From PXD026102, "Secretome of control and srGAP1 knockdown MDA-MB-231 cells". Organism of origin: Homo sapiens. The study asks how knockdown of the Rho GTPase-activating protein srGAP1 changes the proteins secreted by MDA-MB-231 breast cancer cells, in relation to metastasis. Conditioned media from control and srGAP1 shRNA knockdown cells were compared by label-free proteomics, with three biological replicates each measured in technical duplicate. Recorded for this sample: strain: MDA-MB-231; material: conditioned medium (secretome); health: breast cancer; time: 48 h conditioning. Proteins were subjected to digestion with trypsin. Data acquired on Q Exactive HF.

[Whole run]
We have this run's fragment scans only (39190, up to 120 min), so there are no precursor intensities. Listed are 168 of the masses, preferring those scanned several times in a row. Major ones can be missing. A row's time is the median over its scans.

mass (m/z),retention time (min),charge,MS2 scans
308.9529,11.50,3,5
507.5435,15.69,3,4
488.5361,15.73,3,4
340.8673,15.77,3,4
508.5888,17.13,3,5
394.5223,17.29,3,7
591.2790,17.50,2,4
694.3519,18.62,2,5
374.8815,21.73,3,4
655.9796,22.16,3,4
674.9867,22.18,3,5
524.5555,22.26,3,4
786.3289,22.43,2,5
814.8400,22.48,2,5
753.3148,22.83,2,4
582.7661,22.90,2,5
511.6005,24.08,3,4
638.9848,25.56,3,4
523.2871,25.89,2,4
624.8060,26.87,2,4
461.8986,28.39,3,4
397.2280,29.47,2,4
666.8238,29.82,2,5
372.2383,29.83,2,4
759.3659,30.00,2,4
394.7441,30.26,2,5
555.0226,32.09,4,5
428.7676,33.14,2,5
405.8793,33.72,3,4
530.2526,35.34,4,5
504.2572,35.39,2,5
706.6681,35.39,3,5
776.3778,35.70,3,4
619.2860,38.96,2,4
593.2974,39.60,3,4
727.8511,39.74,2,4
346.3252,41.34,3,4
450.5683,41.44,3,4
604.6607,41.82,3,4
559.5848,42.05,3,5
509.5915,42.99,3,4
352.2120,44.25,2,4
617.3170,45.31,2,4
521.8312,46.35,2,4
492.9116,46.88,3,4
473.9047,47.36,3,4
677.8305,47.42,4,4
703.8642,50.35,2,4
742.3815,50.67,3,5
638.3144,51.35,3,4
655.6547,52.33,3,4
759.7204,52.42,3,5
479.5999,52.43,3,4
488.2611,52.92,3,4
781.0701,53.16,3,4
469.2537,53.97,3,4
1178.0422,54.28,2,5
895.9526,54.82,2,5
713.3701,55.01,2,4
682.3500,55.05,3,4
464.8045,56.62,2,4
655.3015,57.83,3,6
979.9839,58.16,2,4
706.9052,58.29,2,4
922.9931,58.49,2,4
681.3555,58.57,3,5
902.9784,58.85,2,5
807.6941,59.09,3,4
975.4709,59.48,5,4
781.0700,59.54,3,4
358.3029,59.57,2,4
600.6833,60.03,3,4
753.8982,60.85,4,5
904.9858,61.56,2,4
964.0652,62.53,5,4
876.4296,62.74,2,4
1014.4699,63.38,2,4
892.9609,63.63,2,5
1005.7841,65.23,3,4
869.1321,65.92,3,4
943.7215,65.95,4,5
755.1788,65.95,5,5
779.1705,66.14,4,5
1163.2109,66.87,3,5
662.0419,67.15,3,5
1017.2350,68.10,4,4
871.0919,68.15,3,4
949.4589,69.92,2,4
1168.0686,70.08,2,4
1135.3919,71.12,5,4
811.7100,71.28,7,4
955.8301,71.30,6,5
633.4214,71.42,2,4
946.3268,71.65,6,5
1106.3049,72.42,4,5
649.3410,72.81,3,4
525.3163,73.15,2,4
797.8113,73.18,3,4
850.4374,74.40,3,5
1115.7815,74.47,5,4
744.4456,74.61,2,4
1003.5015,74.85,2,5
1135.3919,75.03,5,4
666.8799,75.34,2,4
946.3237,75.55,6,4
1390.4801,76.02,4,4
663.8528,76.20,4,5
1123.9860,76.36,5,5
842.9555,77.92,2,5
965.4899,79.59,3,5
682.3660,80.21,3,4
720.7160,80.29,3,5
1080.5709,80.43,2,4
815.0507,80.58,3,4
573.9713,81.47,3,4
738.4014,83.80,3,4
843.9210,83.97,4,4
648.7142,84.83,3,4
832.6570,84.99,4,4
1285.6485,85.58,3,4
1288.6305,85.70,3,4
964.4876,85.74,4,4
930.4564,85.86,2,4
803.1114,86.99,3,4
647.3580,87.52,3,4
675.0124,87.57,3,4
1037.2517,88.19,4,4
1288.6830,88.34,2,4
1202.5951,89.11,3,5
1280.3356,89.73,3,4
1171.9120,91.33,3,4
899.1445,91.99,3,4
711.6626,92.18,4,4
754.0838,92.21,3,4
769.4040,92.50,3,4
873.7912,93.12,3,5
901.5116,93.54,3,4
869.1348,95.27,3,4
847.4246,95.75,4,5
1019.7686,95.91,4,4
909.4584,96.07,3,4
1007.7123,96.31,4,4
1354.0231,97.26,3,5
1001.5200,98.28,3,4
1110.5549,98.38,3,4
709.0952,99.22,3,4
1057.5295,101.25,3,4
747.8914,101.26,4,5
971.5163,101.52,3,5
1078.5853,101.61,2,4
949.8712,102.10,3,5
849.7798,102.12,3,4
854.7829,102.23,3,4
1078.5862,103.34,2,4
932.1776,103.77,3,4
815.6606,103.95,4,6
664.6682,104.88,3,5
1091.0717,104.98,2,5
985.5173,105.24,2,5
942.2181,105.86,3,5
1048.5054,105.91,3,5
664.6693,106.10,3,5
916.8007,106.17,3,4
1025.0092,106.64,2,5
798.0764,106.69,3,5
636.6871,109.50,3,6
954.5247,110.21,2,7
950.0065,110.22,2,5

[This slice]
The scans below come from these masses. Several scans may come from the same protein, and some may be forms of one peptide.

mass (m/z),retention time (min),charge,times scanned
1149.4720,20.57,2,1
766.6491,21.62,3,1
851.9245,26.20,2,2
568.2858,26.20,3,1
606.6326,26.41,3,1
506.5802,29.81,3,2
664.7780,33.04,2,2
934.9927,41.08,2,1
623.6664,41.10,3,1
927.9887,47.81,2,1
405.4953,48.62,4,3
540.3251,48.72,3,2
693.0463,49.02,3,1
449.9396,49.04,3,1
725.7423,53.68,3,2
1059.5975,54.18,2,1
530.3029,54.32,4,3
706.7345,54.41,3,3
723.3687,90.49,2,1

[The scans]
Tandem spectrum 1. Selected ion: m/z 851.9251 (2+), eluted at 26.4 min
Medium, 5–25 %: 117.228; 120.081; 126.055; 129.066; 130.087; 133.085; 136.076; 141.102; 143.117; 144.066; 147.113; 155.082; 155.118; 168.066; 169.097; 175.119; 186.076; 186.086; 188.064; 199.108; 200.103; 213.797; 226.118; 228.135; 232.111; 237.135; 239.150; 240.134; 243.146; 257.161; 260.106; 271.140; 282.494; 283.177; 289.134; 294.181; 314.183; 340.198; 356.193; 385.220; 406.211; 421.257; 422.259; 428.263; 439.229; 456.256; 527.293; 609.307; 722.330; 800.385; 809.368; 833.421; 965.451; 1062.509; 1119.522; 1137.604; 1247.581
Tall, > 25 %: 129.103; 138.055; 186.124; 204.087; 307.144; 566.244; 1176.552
Best candidate: GKAGAAAGGPGVSGVC[Carbamidomethyl]VC[Carbamidomethyl]K, probability 99%
Assignments: 147.113 -> y1 | 307.144 -> y2 | 406.211 -> y3 | 566.244 -> y4 | 722.330 -> y6 | 809.368 -> y7 | 965.451 -> y9 | 1062.509 -> y10 | 1119.522 -> y11 | 1176.552 -> y12 | 1247.581 -> y13 | 186.124 -> b2 | 257.161 -> b3 | 314.183 -> b4 | 385.220 -> b5 | 456.256 -> b6 | 527.293 -> b7 | 1137.604 -> b15 | 129.103 -> y1-H2O | 130.087 -> y1-NH3 | 289.134 -> y2-H2O | 169.097 -> b2-NH3 | 239.150 -> b3-H2O | 240.134 -> b3-NH3 | 439.229 -> b6-NH3 | 428.263 -> a6 | 129.066 -> internal AG | 155.082 -> internal GP | 186.086 -> internal AGG | 200.103 -> internal AGA | 232.111 -> internal VC[Carbamidomethyl]-CO | 260.106 -> internal VC[Carbamidomethyl] | 271.140 -> internal AGAA

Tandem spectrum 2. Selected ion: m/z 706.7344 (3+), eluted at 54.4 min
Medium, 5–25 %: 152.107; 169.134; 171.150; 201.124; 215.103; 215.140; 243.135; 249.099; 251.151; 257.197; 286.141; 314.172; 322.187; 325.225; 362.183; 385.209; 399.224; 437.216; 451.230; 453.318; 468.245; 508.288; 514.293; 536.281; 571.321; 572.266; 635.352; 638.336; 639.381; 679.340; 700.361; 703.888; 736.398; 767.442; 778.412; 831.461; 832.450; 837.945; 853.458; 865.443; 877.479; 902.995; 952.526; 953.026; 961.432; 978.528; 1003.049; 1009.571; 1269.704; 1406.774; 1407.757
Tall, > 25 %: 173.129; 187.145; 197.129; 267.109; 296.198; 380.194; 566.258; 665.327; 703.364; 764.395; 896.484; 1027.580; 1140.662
Best candidate: ITVVDALHEIPVKKGEGAEL, probability 99%
Assignments: 703.364 -> y7 | 831.461 -> y8 | 1027.580 -> y10 | 514.293 -> y10++ | 1140.662 -> y11 | 1269.704 -> y12 | 635.352 -> y12++ | 1406.774 -> y13 | 703.888 -> y13++ | 853.458 -> y16++ | 902.995 -> y17++ | 952.526 -> y18++ | 1003.049 -> y19++ | 215.140 -> b2 | 978.528 -> b9 | 243.135 -> y2-H2O | 314.172 -> y3-H2O | 1009.571 -> y10-H2O | 197.129 -> b2-H2O | 296.198 -> b3-H2O | 187.145 -> a2 | 173.129 -> internal TV-CO | 201.124 -> internal TV | 215.103 -> internal VD | 249.099 -> internal HE-H2O | 251.151 -> internal LH | 257.197 -> internal KK | 267.109 -> internal HE | 286.141 -> internal VDA | 322.187 -> internal ALH | 325.225 -> internal PVK | 362.183 -> internal LHE-H2O | 380.194 -> internal LHE | 385.209 -> internal VVDA | 399.224 -> internal VDAL | 437.216 -> internal DALH | 451.230 -> internal ALHE | 453.318 -> internal PVKK | 639.381 -> internal PVKKGE | 953.026 -> y18++ isotope

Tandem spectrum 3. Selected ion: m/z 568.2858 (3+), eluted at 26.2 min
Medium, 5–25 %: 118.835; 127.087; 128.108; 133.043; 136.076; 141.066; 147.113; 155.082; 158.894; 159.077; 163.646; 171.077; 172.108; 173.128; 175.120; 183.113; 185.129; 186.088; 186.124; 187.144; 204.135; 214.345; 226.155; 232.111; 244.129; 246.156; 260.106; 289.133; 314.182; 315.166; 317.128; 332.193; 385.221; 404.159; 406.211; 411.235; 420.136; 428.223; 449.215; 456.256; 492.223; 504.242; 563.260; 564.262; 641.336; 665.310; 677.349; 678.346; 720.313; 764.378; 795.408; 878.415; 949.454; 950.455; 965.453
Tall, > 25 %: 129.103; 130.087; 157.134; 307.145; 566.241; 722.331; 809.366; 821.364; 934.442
Same neutral mass as scan 1, in a different charge state and at about the same time. The peaks in common include that scan's b6, y1, y2, y3, y4, y6, y7 and y9.
Best candidate: GKAGAAAGGPGVSGVC[Carbamidomethyl]VC[Carbamidomethyl]K, probability 99%
Assignments: 147.113 -> y1 | 307.145 -> y2 | 406.211 -> y3 | 566.241 -> y4 | 665.310 -> y5 | 722.331 -> y6 | 809.366 -> y7 | 965.453 -> y9 | 186.124 -> b2 | 314.182 -> b4 | 385.221 -> b5 | 456.256 -> b6 | 641.336 -> b9 | 795.408 -> b11 | 129.103 -> y1-H2O | 130.087 -> y1-NH3 | 289.133 -> y2-H2O | 186.088 -> internal AGG | 244.129 -> internal GVS | 317.128 -> internal GVC[Carbamidomethyl] | 404.159 -> internal SGVC[Carbamidomethyl] | 420.136 -> internal C[Carbamidomethyl]VC[Carbamidomethyl] | 133.043 -> C(cam) immonium
Another precursor seems to contribute: VTLTSEEEAR, 2+, precursor 567.79. Ions: 175.120 -> y1 | 246.156 -> y2 | 504.242 -> y4 | 720.313 -> y6 | 821.364 -> y7 | 934.442 -> y8

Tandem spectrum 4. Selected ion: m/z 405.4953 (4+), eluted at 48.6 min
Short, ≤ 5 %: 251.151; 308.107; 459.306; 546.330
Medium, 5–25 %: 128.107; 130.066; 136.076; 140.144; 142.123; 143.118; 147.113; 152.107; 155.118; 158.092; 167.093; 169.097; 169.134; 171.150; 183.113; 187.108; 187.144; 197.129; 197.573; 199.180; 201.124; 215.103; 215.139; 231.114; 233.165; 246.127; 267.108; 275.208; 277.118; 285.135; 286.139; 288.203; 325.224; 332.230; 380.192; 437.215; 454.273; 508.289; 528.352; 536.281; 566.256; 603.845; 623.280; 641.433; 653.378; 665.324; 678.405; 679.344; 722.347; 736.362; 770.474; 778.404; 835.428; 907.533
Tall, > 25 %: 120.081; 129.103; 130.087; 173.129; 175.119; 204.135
Compared with scan 2, the neutral mass is about 499.23 Da lighter. Shared peaks include that scan's b2. Moved by the same mass: scan 2's y8 to 332.230 (y2 here), y10 to 528.352 (y4 here), y11 to 641.433 (y5 here), y12 to 770.474 (y6 here), y13 to 907.533 (y7 here).
Best candidate: ITVVDALHEIPVK[Carbamidomethyl]K, probability 70%; alternatively other, probability 30%
Assignments: 147.113 -> y1 | 332.230 -> y2 | 528.352 -> y4 | 641.433 -> y5 | 770.474 -> y6 | 907.533 -> y7 | 454.273 -> y7++ | 546.330 -> y9++ | 603.845 -> y10++ | 653.378 -> y11++ | 215.139 -> b2 | 129.103 -> y1-H2O | 130.087 -> y1-NH3 | 197.129 -> b2-H2O | 187.144 -> a2 | 286.139 -> internal VDA | 380.192 -> internal LHE | 437.215 -> internal DALH

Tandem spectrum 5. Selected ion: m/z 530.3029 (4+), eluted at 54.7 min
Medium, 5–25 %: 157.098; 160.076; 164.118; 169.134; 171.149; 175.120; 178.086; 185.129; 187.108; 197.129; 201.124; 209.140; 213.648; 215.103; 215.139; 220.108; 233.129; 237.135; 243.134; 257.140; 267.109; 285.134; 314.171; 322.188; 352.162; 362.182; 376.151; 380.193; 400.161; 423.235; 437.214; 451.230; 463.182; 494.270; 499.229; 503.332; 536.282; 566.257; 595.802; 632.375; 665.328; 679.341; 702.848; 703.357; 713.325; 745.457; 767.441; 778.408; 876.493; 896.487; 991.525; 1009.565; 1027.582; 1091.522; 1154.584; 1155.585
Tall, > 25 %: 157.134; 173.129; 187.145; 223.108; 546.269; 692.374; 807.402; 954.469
Same neutral mass as scan 2, at another charge and at about the same time. The peaks in common include that scan's b2, y7 and y10.
Best candidate: ITVVDALHEIPVKKGEGAEL, probability 60%; alternatively other, probability 40%
Assignments: 703.357 -> y7 | 1027.582 -> y10 | 215.139 -> b2 | 243.134 -> y2-H2O | 314.171 -> y3-H2O | 1009.565 -> y10-H2O | 197.129 -> b2-H2O | 187.145 -> a2
Another precursor seems to contribute: SYSPYDMLESIRK, 3+, precursor 530.26. Ions: 503.332 -> y4 | 632.375 -> y5 | 745.457 -> y6 | 876.493 -> y7 | 991.525 -> y8 | 1154.584 -> y9

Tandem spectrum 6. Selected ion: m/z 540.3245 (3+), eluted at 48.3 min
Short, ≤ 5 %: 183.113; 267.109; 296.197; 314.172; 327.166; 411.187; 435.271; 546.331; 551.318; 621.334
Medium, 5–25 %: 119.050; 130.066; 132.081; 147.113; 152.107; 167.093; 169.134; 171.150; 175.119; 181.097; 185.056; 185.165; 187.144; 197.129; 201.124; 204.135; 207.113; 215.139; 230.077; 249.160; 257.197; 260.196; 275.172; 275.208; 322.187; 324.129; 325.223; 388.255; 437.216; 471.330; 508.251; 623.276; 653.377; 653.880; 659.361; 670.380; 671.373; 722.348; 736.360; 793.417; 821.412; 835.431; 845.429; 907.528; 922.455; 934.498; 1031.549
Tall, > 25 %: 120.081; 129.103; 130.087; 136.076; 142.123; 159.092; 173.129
Best candidate: ITVVDALH[Carbamidomethyl]EIPVKK, probability 60%; alternatively ITVVDALHE[Carbamidomethyl]IPVKK, probability 15%; alternatively other, probability 25%
Positional isomers that this scan does not fully resolve.
Assignments for the first candidate: 147.113 -> y1 | 275.208 -> y2 | 471.330 -> y4 | 546.331 -> y9++ | 653.377 -> y11++ | 215.139 -> b2 | 129.103 -> y1-H2O | 130.087 -> y1-NH3 | 257.197 -> y2-H2O | 197.129 -> b2-H2O | 296.197 -> b3-H2O | 187.144 -> a2 | 653.880 -> y11++ isotope

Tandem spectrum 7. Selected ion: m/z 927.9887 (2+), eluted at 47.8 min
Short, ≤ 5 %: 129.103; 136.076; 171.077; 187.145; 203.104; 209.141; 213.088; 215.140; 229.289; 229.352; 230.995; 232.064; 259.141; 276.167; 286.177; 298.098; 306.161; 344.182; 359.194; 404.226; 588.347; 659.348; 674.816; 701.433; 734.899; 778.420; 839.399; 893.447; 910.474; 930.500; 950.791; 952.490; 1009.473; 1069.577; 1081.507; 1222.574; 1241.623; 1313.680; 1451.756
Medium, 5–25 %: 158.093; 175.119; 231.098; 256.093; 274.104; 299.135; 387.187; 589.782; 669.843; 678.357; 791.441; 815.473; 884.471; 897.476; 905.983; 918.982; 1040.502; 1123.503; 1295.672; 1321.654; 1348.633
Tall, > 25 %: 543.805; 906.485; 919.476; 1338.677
Best candidate: [Carbamyl]-TELLPGDRDNLAIQTR, probability 90%
Assignments: 175.119 -> y1 | 276.167 -> y2 | 404.226 -> y3 | 588.347 -> y5 | 701.433 -> y6 | 815.473 -> y7 | 930.500 -> y8 | 543.805 -> y9++ | 678.357 -> y12++ | 734.899 -> y13++ | 791.441 -> y14++ | 274.104 -> b2 | 387.187 -> b3 | 1040.502 -> b9 | 1338.677 -> b12 | 669.843 -> b12++ | 1451.756 -> b13 | 158.093 -> y1-NH3 | 259.141 -> y2-NH3 | 1069.577 -> y9-NH3 | 1241.623 -> y11-NH3 | 256.093 -> b2-H2O | 359.194 -> a3 | 918.982 -> p-H2O++ | 919.476 -> p-NH3++

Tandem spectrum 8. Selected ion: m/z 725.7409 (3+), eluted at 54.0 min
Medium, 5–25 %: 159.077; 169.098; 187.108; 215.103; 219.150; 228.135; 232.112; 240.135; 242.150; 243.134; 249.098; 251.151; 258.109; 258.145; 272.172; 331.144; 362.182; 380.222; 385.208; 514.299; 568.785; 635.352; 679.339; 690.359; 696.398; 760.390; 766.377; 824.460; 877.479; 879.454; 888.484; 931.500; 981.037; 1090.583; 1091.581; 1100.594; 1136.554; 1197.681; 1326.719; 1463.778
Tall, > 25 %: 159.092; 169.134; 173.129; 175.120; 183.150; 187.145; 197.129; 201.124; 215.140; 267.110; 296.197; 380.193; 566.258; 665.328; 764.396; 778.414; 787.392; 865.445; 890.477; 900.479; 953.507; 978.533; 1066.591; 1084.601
Best candidate: ITVVDALHEIPVKK[Carbamidomethyl]GEGAEL, probability 20%; alternatively ITVVDALHEIPVKKGE[Carbamidomethyl]GAEL, probability 15%; alternatively other, probability 65%
Positional isomers that this scan does not fully resolve.
Assignments for the first candidate: 760.390 -> y7 | 888.484 -> y8 | 1084.601 -> y10 | 1197.681 -> y11 | 1326.719 -> y12 | 1463.778 -> y13 | 824.460 -> y15++ | 931.500 -> y17++ | 981.037 -> y18++ | 215.140 -> b2 | 978.533 -> b9 | 243.134 -> y2-H2O | 1066.591 -> y10-H2O | 197.129 -> b2-H2O | 296.197 -> b3-H2O | 635.352 -> b12-H2O++ | 187.145 -> a2 | 258.109 -> internal EGA | 362.182 -> internal LHE-H2O | 380.193 -> internal LHE | 385.208 -> internal VVDA

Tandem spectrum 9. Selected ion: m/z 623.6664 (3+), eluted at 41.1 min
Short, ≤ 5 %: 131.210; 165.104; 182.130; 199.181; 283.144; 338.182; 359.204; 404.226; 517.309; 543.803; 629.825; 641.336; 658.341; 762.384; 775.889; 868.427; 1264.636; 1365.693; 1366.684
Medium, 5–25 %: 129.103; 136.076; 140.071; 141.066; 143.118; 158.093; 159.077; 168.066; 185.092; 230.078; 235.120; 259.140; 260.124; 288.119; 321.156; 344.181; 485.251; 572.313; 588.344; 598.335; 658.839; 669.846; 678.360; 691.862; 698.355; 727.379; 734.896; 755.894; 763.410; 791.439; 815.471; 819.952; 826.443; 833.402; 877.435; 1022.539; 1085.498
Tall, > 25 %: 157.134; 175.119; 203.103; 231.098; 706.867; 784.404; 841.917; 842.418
Best candidate: TELLPGDRD[Carbamidomethyl]NLAIQTR, probability 35%; alternatively TELLPGD[Carbamidomethyl]RDNLAIQTR, probability 35%; alternatively other, probability 30%
Positional isomers that this scan does not fully resolve.
Assignments for the first candidate: 175.119 -> y1 | 404.226 -> y3 | 517.309 -> y4 | 588.344 -> y5 | 815.471 -> y7 | 572.313 -> y9++ | 629.825 -> y10++ | 658.341 -> y11++ | 706.867 -> y12++ | 763.410 -> y13++ | 819.952 -> y14++ | 231.098 -> b2 | 344.181 -> b3 | 158.093 -> y1-NH3 | 259.140 -> y2-NH3 | 698.355 -> y12-NH3++ | 203.103 -> a2 | 658.839 -> y11++ isotope

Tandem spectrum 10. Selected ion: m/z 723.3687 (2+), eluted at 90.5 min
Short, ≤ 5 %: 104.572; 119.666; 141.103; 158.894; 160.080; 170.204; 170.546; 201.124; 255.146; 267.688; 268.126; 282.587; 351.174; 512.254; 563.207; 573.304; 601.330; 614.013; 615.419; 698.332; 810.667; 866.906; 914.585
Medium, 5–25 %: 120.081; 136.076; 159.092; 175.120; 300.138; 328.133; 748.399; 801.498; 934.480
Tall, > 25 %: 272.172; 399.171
Best candidate: C[Pyro-carbamidomethyl]AIALWFTLDPR, probability 70%; alternatively other, probability 30%
Assignments: 175.120 -> y1 | 272.172 -> y2 | 601.330 -> y5 | 748.399 -> y6 | 934.480 -> y7 | 328.133 -> b3 | 399.171 -> b4 | 512.254 -> b5 | 698.332 -> b6 | 255.146 -> y2-NH3 | 300.138 -> a3 | 120.081 -> F immonium | 159.092 -> W immonium

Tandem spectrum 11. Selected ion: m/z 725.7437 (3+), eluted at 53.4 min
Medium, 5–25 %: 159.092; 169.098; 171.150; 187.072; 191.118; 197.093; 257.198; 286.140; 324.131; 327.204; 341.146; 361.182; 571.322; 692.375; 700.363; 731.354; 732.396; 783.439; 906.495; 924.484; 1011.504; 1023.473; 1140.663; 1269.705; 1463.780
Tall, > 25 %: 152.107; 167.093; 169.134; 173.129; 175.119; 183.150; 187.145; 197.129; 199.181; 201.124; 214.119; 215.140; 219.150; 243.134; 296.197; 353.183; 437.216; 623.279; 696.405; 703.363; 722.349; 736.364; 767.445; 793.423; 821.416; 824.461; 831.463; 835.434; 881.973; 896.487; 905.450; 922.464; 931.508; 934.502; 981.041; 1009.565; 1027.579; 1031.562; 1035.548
Relative to scan 2, this peptide measures about 57.03 Da heavier. Shared peaks include that scan's b2, y7, y8, y10, y11 and y12. Shifted by that mass, divided by the ion's charge: scan 2's b9 to 1035.548, y13 to 1463.780, y13++ to 732.396, y16++ to 881.973, y17++ to 931.508.
Best candidate: ITVVDALH[Carbamidomethyl]EIPVKKGEGAEL, probability 90%
Assignments: 703.363 -> y7 | 831.463 -> y8 | 1027.579 -> y10 | 1140.663 -> y11 | 1269.705 -> y12 | 1463.780 -> y13 | 732.396 -> y13++ | 824.461 -> y15++ | 881.973 -> y16++ | 931.508 -> y17++ | 981.041 -> y18++ | 1031.562 -> y19++ | 215.140 -> b2 | 1035.548 -> b9 | 243.134 -> y2-H2O | 1009.565 -> y10-H2O | 197.129 -> b2-H2O | 296.197 -> b3-H2O | 187.145 -> a2 | 286.140 -> internal VDA | 437.216 -> internal LH[Carbamidomethyl]E

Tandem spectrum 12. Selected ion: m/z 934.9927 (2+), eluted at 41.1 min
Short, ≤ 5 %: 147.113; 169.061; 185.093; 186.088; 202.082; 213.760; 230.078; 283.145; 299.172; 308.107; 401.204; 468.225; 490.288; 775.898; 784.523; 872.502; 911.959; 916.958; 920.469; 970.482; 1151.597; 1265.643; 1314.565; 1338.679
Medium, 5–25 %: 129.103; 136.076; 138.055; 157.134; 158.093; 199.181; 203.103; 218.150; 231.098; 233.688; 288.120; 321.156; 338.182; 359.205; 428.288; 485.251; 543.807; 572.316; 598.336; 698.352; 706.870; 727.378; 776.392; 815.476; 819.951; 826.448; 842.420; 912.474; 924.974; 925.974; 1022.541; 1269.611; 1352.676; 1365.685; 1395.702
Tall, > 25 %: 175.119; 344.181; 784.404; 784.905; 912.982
Best candidate: TELLPGDRD[Carbamidomethyl]NLAIQTR, probability 25%; alternatively TELLPGD[Carbamidomethyl]RDNLAIQTR, probability 10%; alternatively other, probability 65%
Positional isomers that this scan does not fully resolve.
Assignments for the first candidate: 175.119 -> y1 | 815.476 -> y7 | 572.316 -> y9++ | 706.870 -> y12++ | 819.951 -> y14++ | 231.098 -> b2 | 344.181 -> b3 | 1352.676 -> b12 | 158.093 -> y1-NH3 | 1395.702 -> y12-NH3 | 698.352 -> y12-NH3++ | 203.103 -> a2 | 299.172 -> internal NLA

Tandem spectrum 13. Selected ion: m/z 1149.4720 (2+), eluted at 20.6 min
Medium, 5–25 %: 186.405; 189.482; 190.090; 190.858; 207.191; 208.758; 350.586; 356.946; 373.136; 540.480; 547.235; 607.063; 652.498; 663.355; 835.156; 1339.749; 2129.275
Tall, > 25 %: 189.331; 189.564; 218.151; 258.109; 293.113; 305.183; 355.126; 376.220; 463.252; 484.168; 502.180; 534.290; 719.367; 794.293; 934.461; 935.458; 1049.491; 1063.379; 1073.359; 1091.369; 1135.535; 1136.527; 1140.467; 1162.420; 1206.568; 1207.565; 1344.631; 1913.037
Best candidate: EDAGEYEC[Carbamidomethyl]HASN[Deamidated]SQGQASASAK, probability 95%
Assignments: 218.151 -> y2 | 305.183 -> y3 | 376.220 -> y4 | 463.252 -> y5 | 534.290 -> y6 | 719.367 -> y8 | 934.461 -> y10 | 1049.491 -> y11 | 1136.527 -> y12 | 1207.565 -> y13 | 1344.631 -> y14 | 373.136 -> b4 | 502.180 -> b5 | 794.293 -> b7 | 1091.369 -> b9 | 1162.420 -> b10 | 355.126 -> b4-H2O | 484.168 -> b5-H2O | 1073.359 -> b9-H2O | 1063.379 -> a9 | 1140.467 -> p-H2O++ | 258.109 -> internal AGE | 293.113 -> internal EY

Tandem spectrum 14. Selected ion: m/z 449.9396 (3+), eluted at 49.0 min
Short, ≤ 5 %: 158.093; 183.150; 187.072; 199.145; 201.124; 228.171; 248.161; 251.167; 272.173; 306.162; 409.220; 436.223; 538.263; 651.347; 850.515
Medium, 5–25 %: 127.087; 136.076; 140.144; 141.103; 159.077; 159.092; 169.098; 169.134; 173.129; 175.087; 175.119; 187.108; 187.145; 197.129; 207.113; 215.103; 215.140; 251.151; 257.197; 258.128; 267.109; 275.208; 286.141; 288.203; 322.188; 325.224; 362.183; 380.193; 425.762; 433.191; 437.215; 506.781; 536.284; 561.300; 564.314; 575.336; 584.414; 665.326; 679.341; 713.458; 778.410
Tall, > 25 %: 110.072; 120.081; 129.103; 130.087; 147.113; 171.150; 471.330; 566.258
Best candidate: VVDALHEIPVKK, probability 99%
Assignments: 147.113 -> y1 | 275.208 -> y2 | 471.330 -> y4 | 584.414 -> y5 | 713.458 -> y6 | 850.515 -> y7 | 425.762 -> y7++ | 575.336 -> y10++ | 199.145 -> b2 | 129.103 -> y1-H2O | 130.087 -> y1-NH3 | 257.197 -> y2-H2O | 171.150 -> a2 | 286.141 -> internal VDA | 322.188 -> internal ALH | 325.224 -> internal PVK | 362.183 -> internal LHE-H2O | 380.193 -> internal LHE | 437.215 -> internal DALH | 110.072 -> H immonium

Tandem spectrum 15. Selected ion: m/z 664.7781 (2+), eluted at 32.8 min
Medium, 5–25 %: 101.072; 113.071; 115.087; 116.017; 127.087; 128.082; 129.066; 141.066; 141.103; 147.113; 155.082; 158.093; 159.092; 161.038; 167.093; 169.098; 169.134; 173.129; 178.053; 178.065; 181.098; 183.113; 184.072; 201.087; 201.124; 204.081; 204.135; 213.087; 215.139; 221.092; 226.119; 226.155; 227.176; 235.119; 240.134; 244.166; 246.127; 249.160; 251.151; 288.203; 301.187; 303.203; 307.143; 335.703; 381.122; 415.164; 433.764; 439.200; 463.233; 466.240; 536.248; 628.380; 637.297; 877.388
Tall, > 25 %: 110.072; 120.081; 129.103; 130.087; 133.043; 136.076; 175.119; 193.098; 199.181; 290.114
Best candidate: not identified

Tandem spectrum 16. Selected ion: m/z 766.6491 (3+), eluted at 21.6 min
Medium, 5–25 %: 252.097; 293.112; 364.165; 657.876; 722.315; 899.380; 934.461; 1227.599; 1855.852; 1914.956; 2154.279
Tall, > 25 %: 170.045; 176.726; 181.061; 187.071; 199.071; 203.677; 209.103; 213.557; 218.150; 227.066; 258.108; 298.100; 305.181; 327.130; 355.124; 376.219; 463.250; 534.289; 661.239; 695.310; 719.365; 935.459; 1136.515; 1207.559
Same neutral mass as scan 13, at another charge. The peaks in common include scan 13's y3, y4, y5, y6, y8, y10, y12 and y13.
Best candidate: EDAGEYEC[Carbamidomethyl]HASN[Deamidated]SQGQASASAK, probability 90%
Assignments: 218.150 -> y2 | 305.181 -> y3 | 376.219 -> y4 | 463.250 -> y5 | 534.289 -> y6 | 719.365 -> y8 | 934.461 -> y10 | 1136.515 -> y12 | 1207.559 -> y13 | 227.066 -> b2-H2O | 298.100 -> b3-H2O | 355.124 -> b4-H2O | 187.071 -> internal DA | 209.103 -> internal HA | 258.108 -> internal AGE | 293.112 -> internal EY

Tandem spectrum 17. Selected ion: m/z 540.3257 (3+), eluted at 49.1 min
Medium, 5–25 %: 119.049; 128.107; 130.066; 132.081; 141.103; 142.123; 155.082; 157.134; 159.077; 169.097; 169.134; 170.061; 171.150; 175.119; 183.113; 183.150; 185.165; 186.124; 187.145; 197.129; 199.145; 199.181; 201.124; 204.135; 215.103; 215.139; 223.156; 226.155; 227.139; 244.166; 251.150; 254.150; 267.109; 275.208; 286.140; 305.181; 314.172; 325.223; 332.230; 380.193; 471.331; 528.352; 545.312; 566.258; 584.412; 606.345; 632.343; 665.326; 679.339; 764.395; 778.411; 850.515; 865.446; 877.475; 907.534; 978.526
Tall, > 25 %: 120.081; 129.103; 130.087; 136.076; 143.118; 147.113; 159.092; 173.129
Best candidate: ITVVDALH[Carbamidomethyl]EIPVKK, probability 25%; alternatively ITVVDALHE[Carbamidomethyl]IPVKK, probability 5%; alternatively ITVVD[Carbamidomethyl]ALHEIPVKK, probability 5%; alternatively other, probability 65%
Positional isomers that this scan does not fully resolve.
Assignments for the first candidate: 147.113 -> y1 | 275.208 -> y2 | 471.331 -> y4 | 584.412 -> y5 | 907.534 -> y7 | 215.139 -> b2 | 129.103 -> y1-H2O | 130.087 -> y1-NH3 | 197.129 -> b2-H2O | 187.145 -> a2

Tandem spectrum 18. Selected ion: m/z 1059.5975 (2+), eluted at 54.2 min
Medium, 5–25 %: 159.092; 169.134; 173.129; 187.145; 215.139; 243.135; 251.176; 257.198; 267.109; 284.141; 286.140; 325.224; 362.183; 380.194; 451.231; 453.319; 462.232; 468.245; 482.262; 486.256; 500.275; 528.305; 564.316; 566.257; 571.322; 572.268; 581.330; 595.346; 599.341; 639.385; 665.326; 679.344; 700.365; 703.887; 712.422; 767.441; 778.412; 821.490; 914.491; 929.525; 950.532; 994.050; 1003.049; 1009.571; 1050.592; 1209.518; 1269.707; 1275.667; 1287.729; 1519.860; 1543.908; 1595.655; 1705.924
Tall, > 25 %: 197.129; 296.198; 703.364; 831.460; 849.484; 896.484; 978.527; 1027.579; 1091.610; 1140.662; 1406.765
Same neutral mass as scan 2, in a different charge state and at about the same time. Recurring here: scan 2's y7, y8, y10, y11, y12, y13, y13++ and y19++.
Best candidate: ITVVDALHEIPVKKGEGAEL, probability 99%
Assignments: 703.364 -> y7 | 831.460 -> y8 | 1027.579 -> y10 | 1140.662 -> y11 | 1269.707 -> y12 | 1406.765 -> y13 | 703.887 -> y13++ | 1519.860 -> y14 | 1705.924 -> y16 | 1003.049 -> y19++ | 215.139 -> b2 | 528.305 -> b5 | 599.341 -> b6 | 712.422 -> b7 | 849.484 -> b8 | 978.527 -> b9 | 1091.610 -> b10 | 1287.729 -> b12 | 1543.908 -> b14 | 929.525 -> b18++ | 994.050 -> b19++ | 243.135 -> y2-H2O | 1009.571 -> y10-H2O | 197.129 -> b2-H2O | 296.198 -> b3-H2O | 581.330 -> b6-H2O | 187.145 -> a2 | 821.490 -> a8 | 950.532 -> a9 | 1050.592 -> p-H2O++ | 257.198 -> internal KK | 267.109 -> internal HE | 286.140 -> internal VDA | 325.224 -> internal PVK | 362.183 -> internal LHE-H2O | 380.194 -> internal LHE | 451.231 -> internal ALHE | 453.319 -> internal PVKK | 639.385 -> internal PVKKGE

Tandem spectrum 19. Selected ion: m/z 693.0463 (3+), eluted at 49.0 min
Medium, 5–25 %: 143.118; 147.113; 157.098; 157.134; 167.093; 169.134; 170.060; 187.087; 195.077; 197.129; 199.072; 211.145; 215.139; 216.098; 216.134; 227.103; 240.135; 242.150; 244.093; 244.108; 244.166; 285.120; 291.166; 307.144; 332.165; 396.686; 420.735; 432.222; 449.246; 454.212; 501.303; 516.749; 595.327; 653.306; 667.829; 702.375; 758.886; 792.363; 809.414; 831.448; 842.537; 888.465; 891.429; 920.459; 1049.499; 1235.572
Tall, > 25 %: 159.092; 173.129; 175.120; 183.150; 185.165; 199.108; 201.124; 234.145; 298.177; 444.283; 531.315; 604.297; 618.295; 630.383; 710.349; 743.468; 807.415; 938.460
Best candidate: GGPEKH[Carbamidomethyl]EVTGWVLVSPLSK, probability 40%; alternatively [Carbamidomethyl]-GGPEKHEVTGWVLVSPLSK, probability 10%; alternatively GGPEK[Carbamidomethyl]HEVTGWVLVSPLSK, probability 10%; alternatively GGPE[Carbamidomethyl]KHEVTGWVLVSPLSK, probability 10%; alternatively other, probability 30%
Positional isomers that this scan does not fully resolve.
Assignments for the first candidate: 147.113 -> y1 | 234.145 -> y2 | 444.283 -> y4 | 531.315 -> y5 | 630.383 -> y6 | 743.468 -> y7 | 842.537 -> y8 | 332.165 -> b6++ | 792.363 -> b7 | 396.686 -> b7++ | 891.429 -> b8 | 1049.499 -> b10 | 1235.572 -> b11 | 618.295 -> b11++ | 667.829 -> b12++ | 216.134 -> y2-H2O | 298.177 -> internal SPL | 159.092 -> W immonium

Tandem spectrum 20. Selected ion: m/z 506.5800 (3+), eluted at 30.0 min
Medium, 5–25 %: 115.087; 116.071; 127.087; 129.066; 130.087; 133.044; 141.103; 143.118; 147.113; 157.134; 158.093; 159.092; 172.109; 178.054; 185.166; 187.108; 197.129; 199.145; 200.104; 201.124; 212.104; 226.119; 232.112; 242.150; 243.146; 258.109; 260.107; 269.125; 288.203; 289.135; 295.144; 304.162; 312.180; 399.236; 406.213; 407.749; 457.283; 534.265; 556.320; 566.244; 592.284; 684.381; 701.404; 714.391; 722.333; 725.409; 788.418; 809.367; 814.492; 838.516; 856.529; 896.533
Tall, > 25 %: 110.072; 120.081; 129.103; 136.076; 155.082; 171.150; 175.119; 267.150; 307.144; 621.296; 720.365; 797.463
Relative to scan 3, this peptide measures about 185.12 Da lighter. Shared peaks include that scan's y1, y2, y3, y4, y6 and y7. Moved by the same mass: that scan's b4 to 129.066 (b2 here), b5 to 200.104 (b3 here).
Best candidate: AGAAAGGPGVSGVC[Carbamidomethyl]VC[Carbamidomethyl]K, probability 90%
Assignments: 147.113 -> y1 | 307.144 -> y2 | 406.213 -> y3 | 566.244 -> y4 | 722.333 -> y6 | 809.367 -> y7 | 129.066 -> b2 | 200.104 -> b3 | 129.103 -> y1-H2O | 130.087 -> y1-NH3 | 289.135 -> y2-H2O | 592.284 -> b9-H2O | 172.109 -> a3 | 133.044 -> C(cam) immonium

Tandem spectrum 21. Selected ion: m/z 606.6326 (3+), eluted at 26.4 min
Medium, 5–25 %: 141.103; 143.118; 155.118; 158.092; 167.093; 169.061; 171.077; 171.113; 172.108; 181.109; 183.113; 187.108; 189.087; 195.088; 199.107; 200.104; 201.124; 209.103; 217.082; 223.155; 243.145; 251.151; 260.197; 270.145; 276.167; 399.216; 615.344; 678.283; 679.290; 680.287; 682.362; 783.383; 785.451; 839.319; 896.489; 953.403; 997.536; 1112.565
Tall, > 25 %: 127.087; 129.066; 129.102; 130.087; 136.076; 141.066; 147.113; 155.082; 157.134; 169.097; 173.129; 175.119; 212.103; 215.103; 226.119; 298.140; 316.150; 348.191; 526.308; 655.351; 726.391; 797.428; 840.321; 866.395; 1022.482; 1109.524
Best candidate: AGAAAGGPGVSGVC[Carbamidomethyl]VC[Carbamidomethyl]K[Carbamidomethyl]SR, probability 40%; alternatively other, probability 60%
Assignments: 175.119 -> y1 | 866.395 -> y6 | 1022.482 -> y8 | 1109.524 -> y9 | 129.066 -> b2 | 200.104 -> b3 | 158.092 -> y1-NH3 | 172.108 -> a3

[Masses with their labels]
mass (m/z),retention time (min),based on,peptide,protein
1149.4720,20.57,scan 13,EDAGEYEC[Carbamidomethyl]HASN[Deamidated]SQGQASASAK,IGFBP7
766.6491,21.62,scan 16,EDAGEYEC[Carbamidomethyl]HASN[Deamidated]SQGQASASAK,IGFBP7
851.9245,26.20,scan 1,GKAGAAAGGPGVSGVC[Carbamidomethyl]VC[Carbamidomethyl]K,IGFBP7
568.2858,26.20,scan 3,GKAGAAAGGPGVSGVC[Carbamidomethyl]VC[Carbamidomethyl]K,IGFBP7
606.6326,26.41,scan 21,AGAAAGGPGVSGVC[Carbamidomethyl]VC[Carbamidomethyl]K[Carbamidomethyl]SR (only a guess),"IGFBP7, if the peptide is right"
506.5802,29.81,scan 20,AGAAAGGPGVSGVC[Carbamidomethyl]VC[Carbamidomethyl]K,IGFBP7
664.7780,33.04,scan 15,not assigned,-
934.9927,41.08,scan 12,TELLPGDRD[Carbamidomethyl]NLAIQTR (only a guess),"IGFBP7, if the peptide is right"
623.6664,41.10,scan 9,TELLPGDRD[Carbamidomethyl]NLAIQTR (only a guess),"IGFBP7, if the peptide is right"
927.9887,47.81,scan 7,[Carbamyl]-TELLPGDRDNLAIQTR,IGFBP7
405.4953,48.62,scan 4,ITVVDALHEIPVK[Carbamidomethyl]K (uncertain),"IGFBP7, if the peptide is right"
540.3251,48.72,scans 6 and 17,ITVVDALH[Carbamidomethyl]EIPVKK (uncertain),"IGFBP7, if the peptide is right"
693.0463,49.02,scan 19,GGPEKH[Carbamidomethyl]EVTGWVLVSPLSK (only a guess),"IGFBP7, if the peptide is right"
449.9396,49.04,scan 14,VVDALHEIPVKK,IGFBP7
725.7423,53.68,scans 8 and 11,ITVVDALH[Carbamidomethyl]EIPVKKGEGAEL,IGFBP7
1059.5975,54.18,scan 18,ITVVDALHEIPVKKGEGAEL,IGFBP7
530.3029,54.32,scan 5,ITVVDALHEIPVKKGEGAEL (uncertain),"IGFBP7, if the peptide is right"
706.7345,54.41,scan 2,ITVVDALHEIPVKKGEGAEL,IGFBP7
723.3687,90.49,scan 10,C[Pyro-carbamidomethyl]AIALWFTLDPR (uncertain),"P3H1, if the peptide is right"

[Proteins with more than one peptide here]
- Scans 1, 2, 3, 7, 11, 13, 14, 16, 18 and 20: 6 peptides of Insulin-like growth factor-binding protein 7 (IGFBP7, Q16270). These scans cover residues 96-114, 206-221 and 241-282 of its 282 residues. Scans 4, 5, 6, 8, 9, 12, 17, 19 and 21 may belong here too.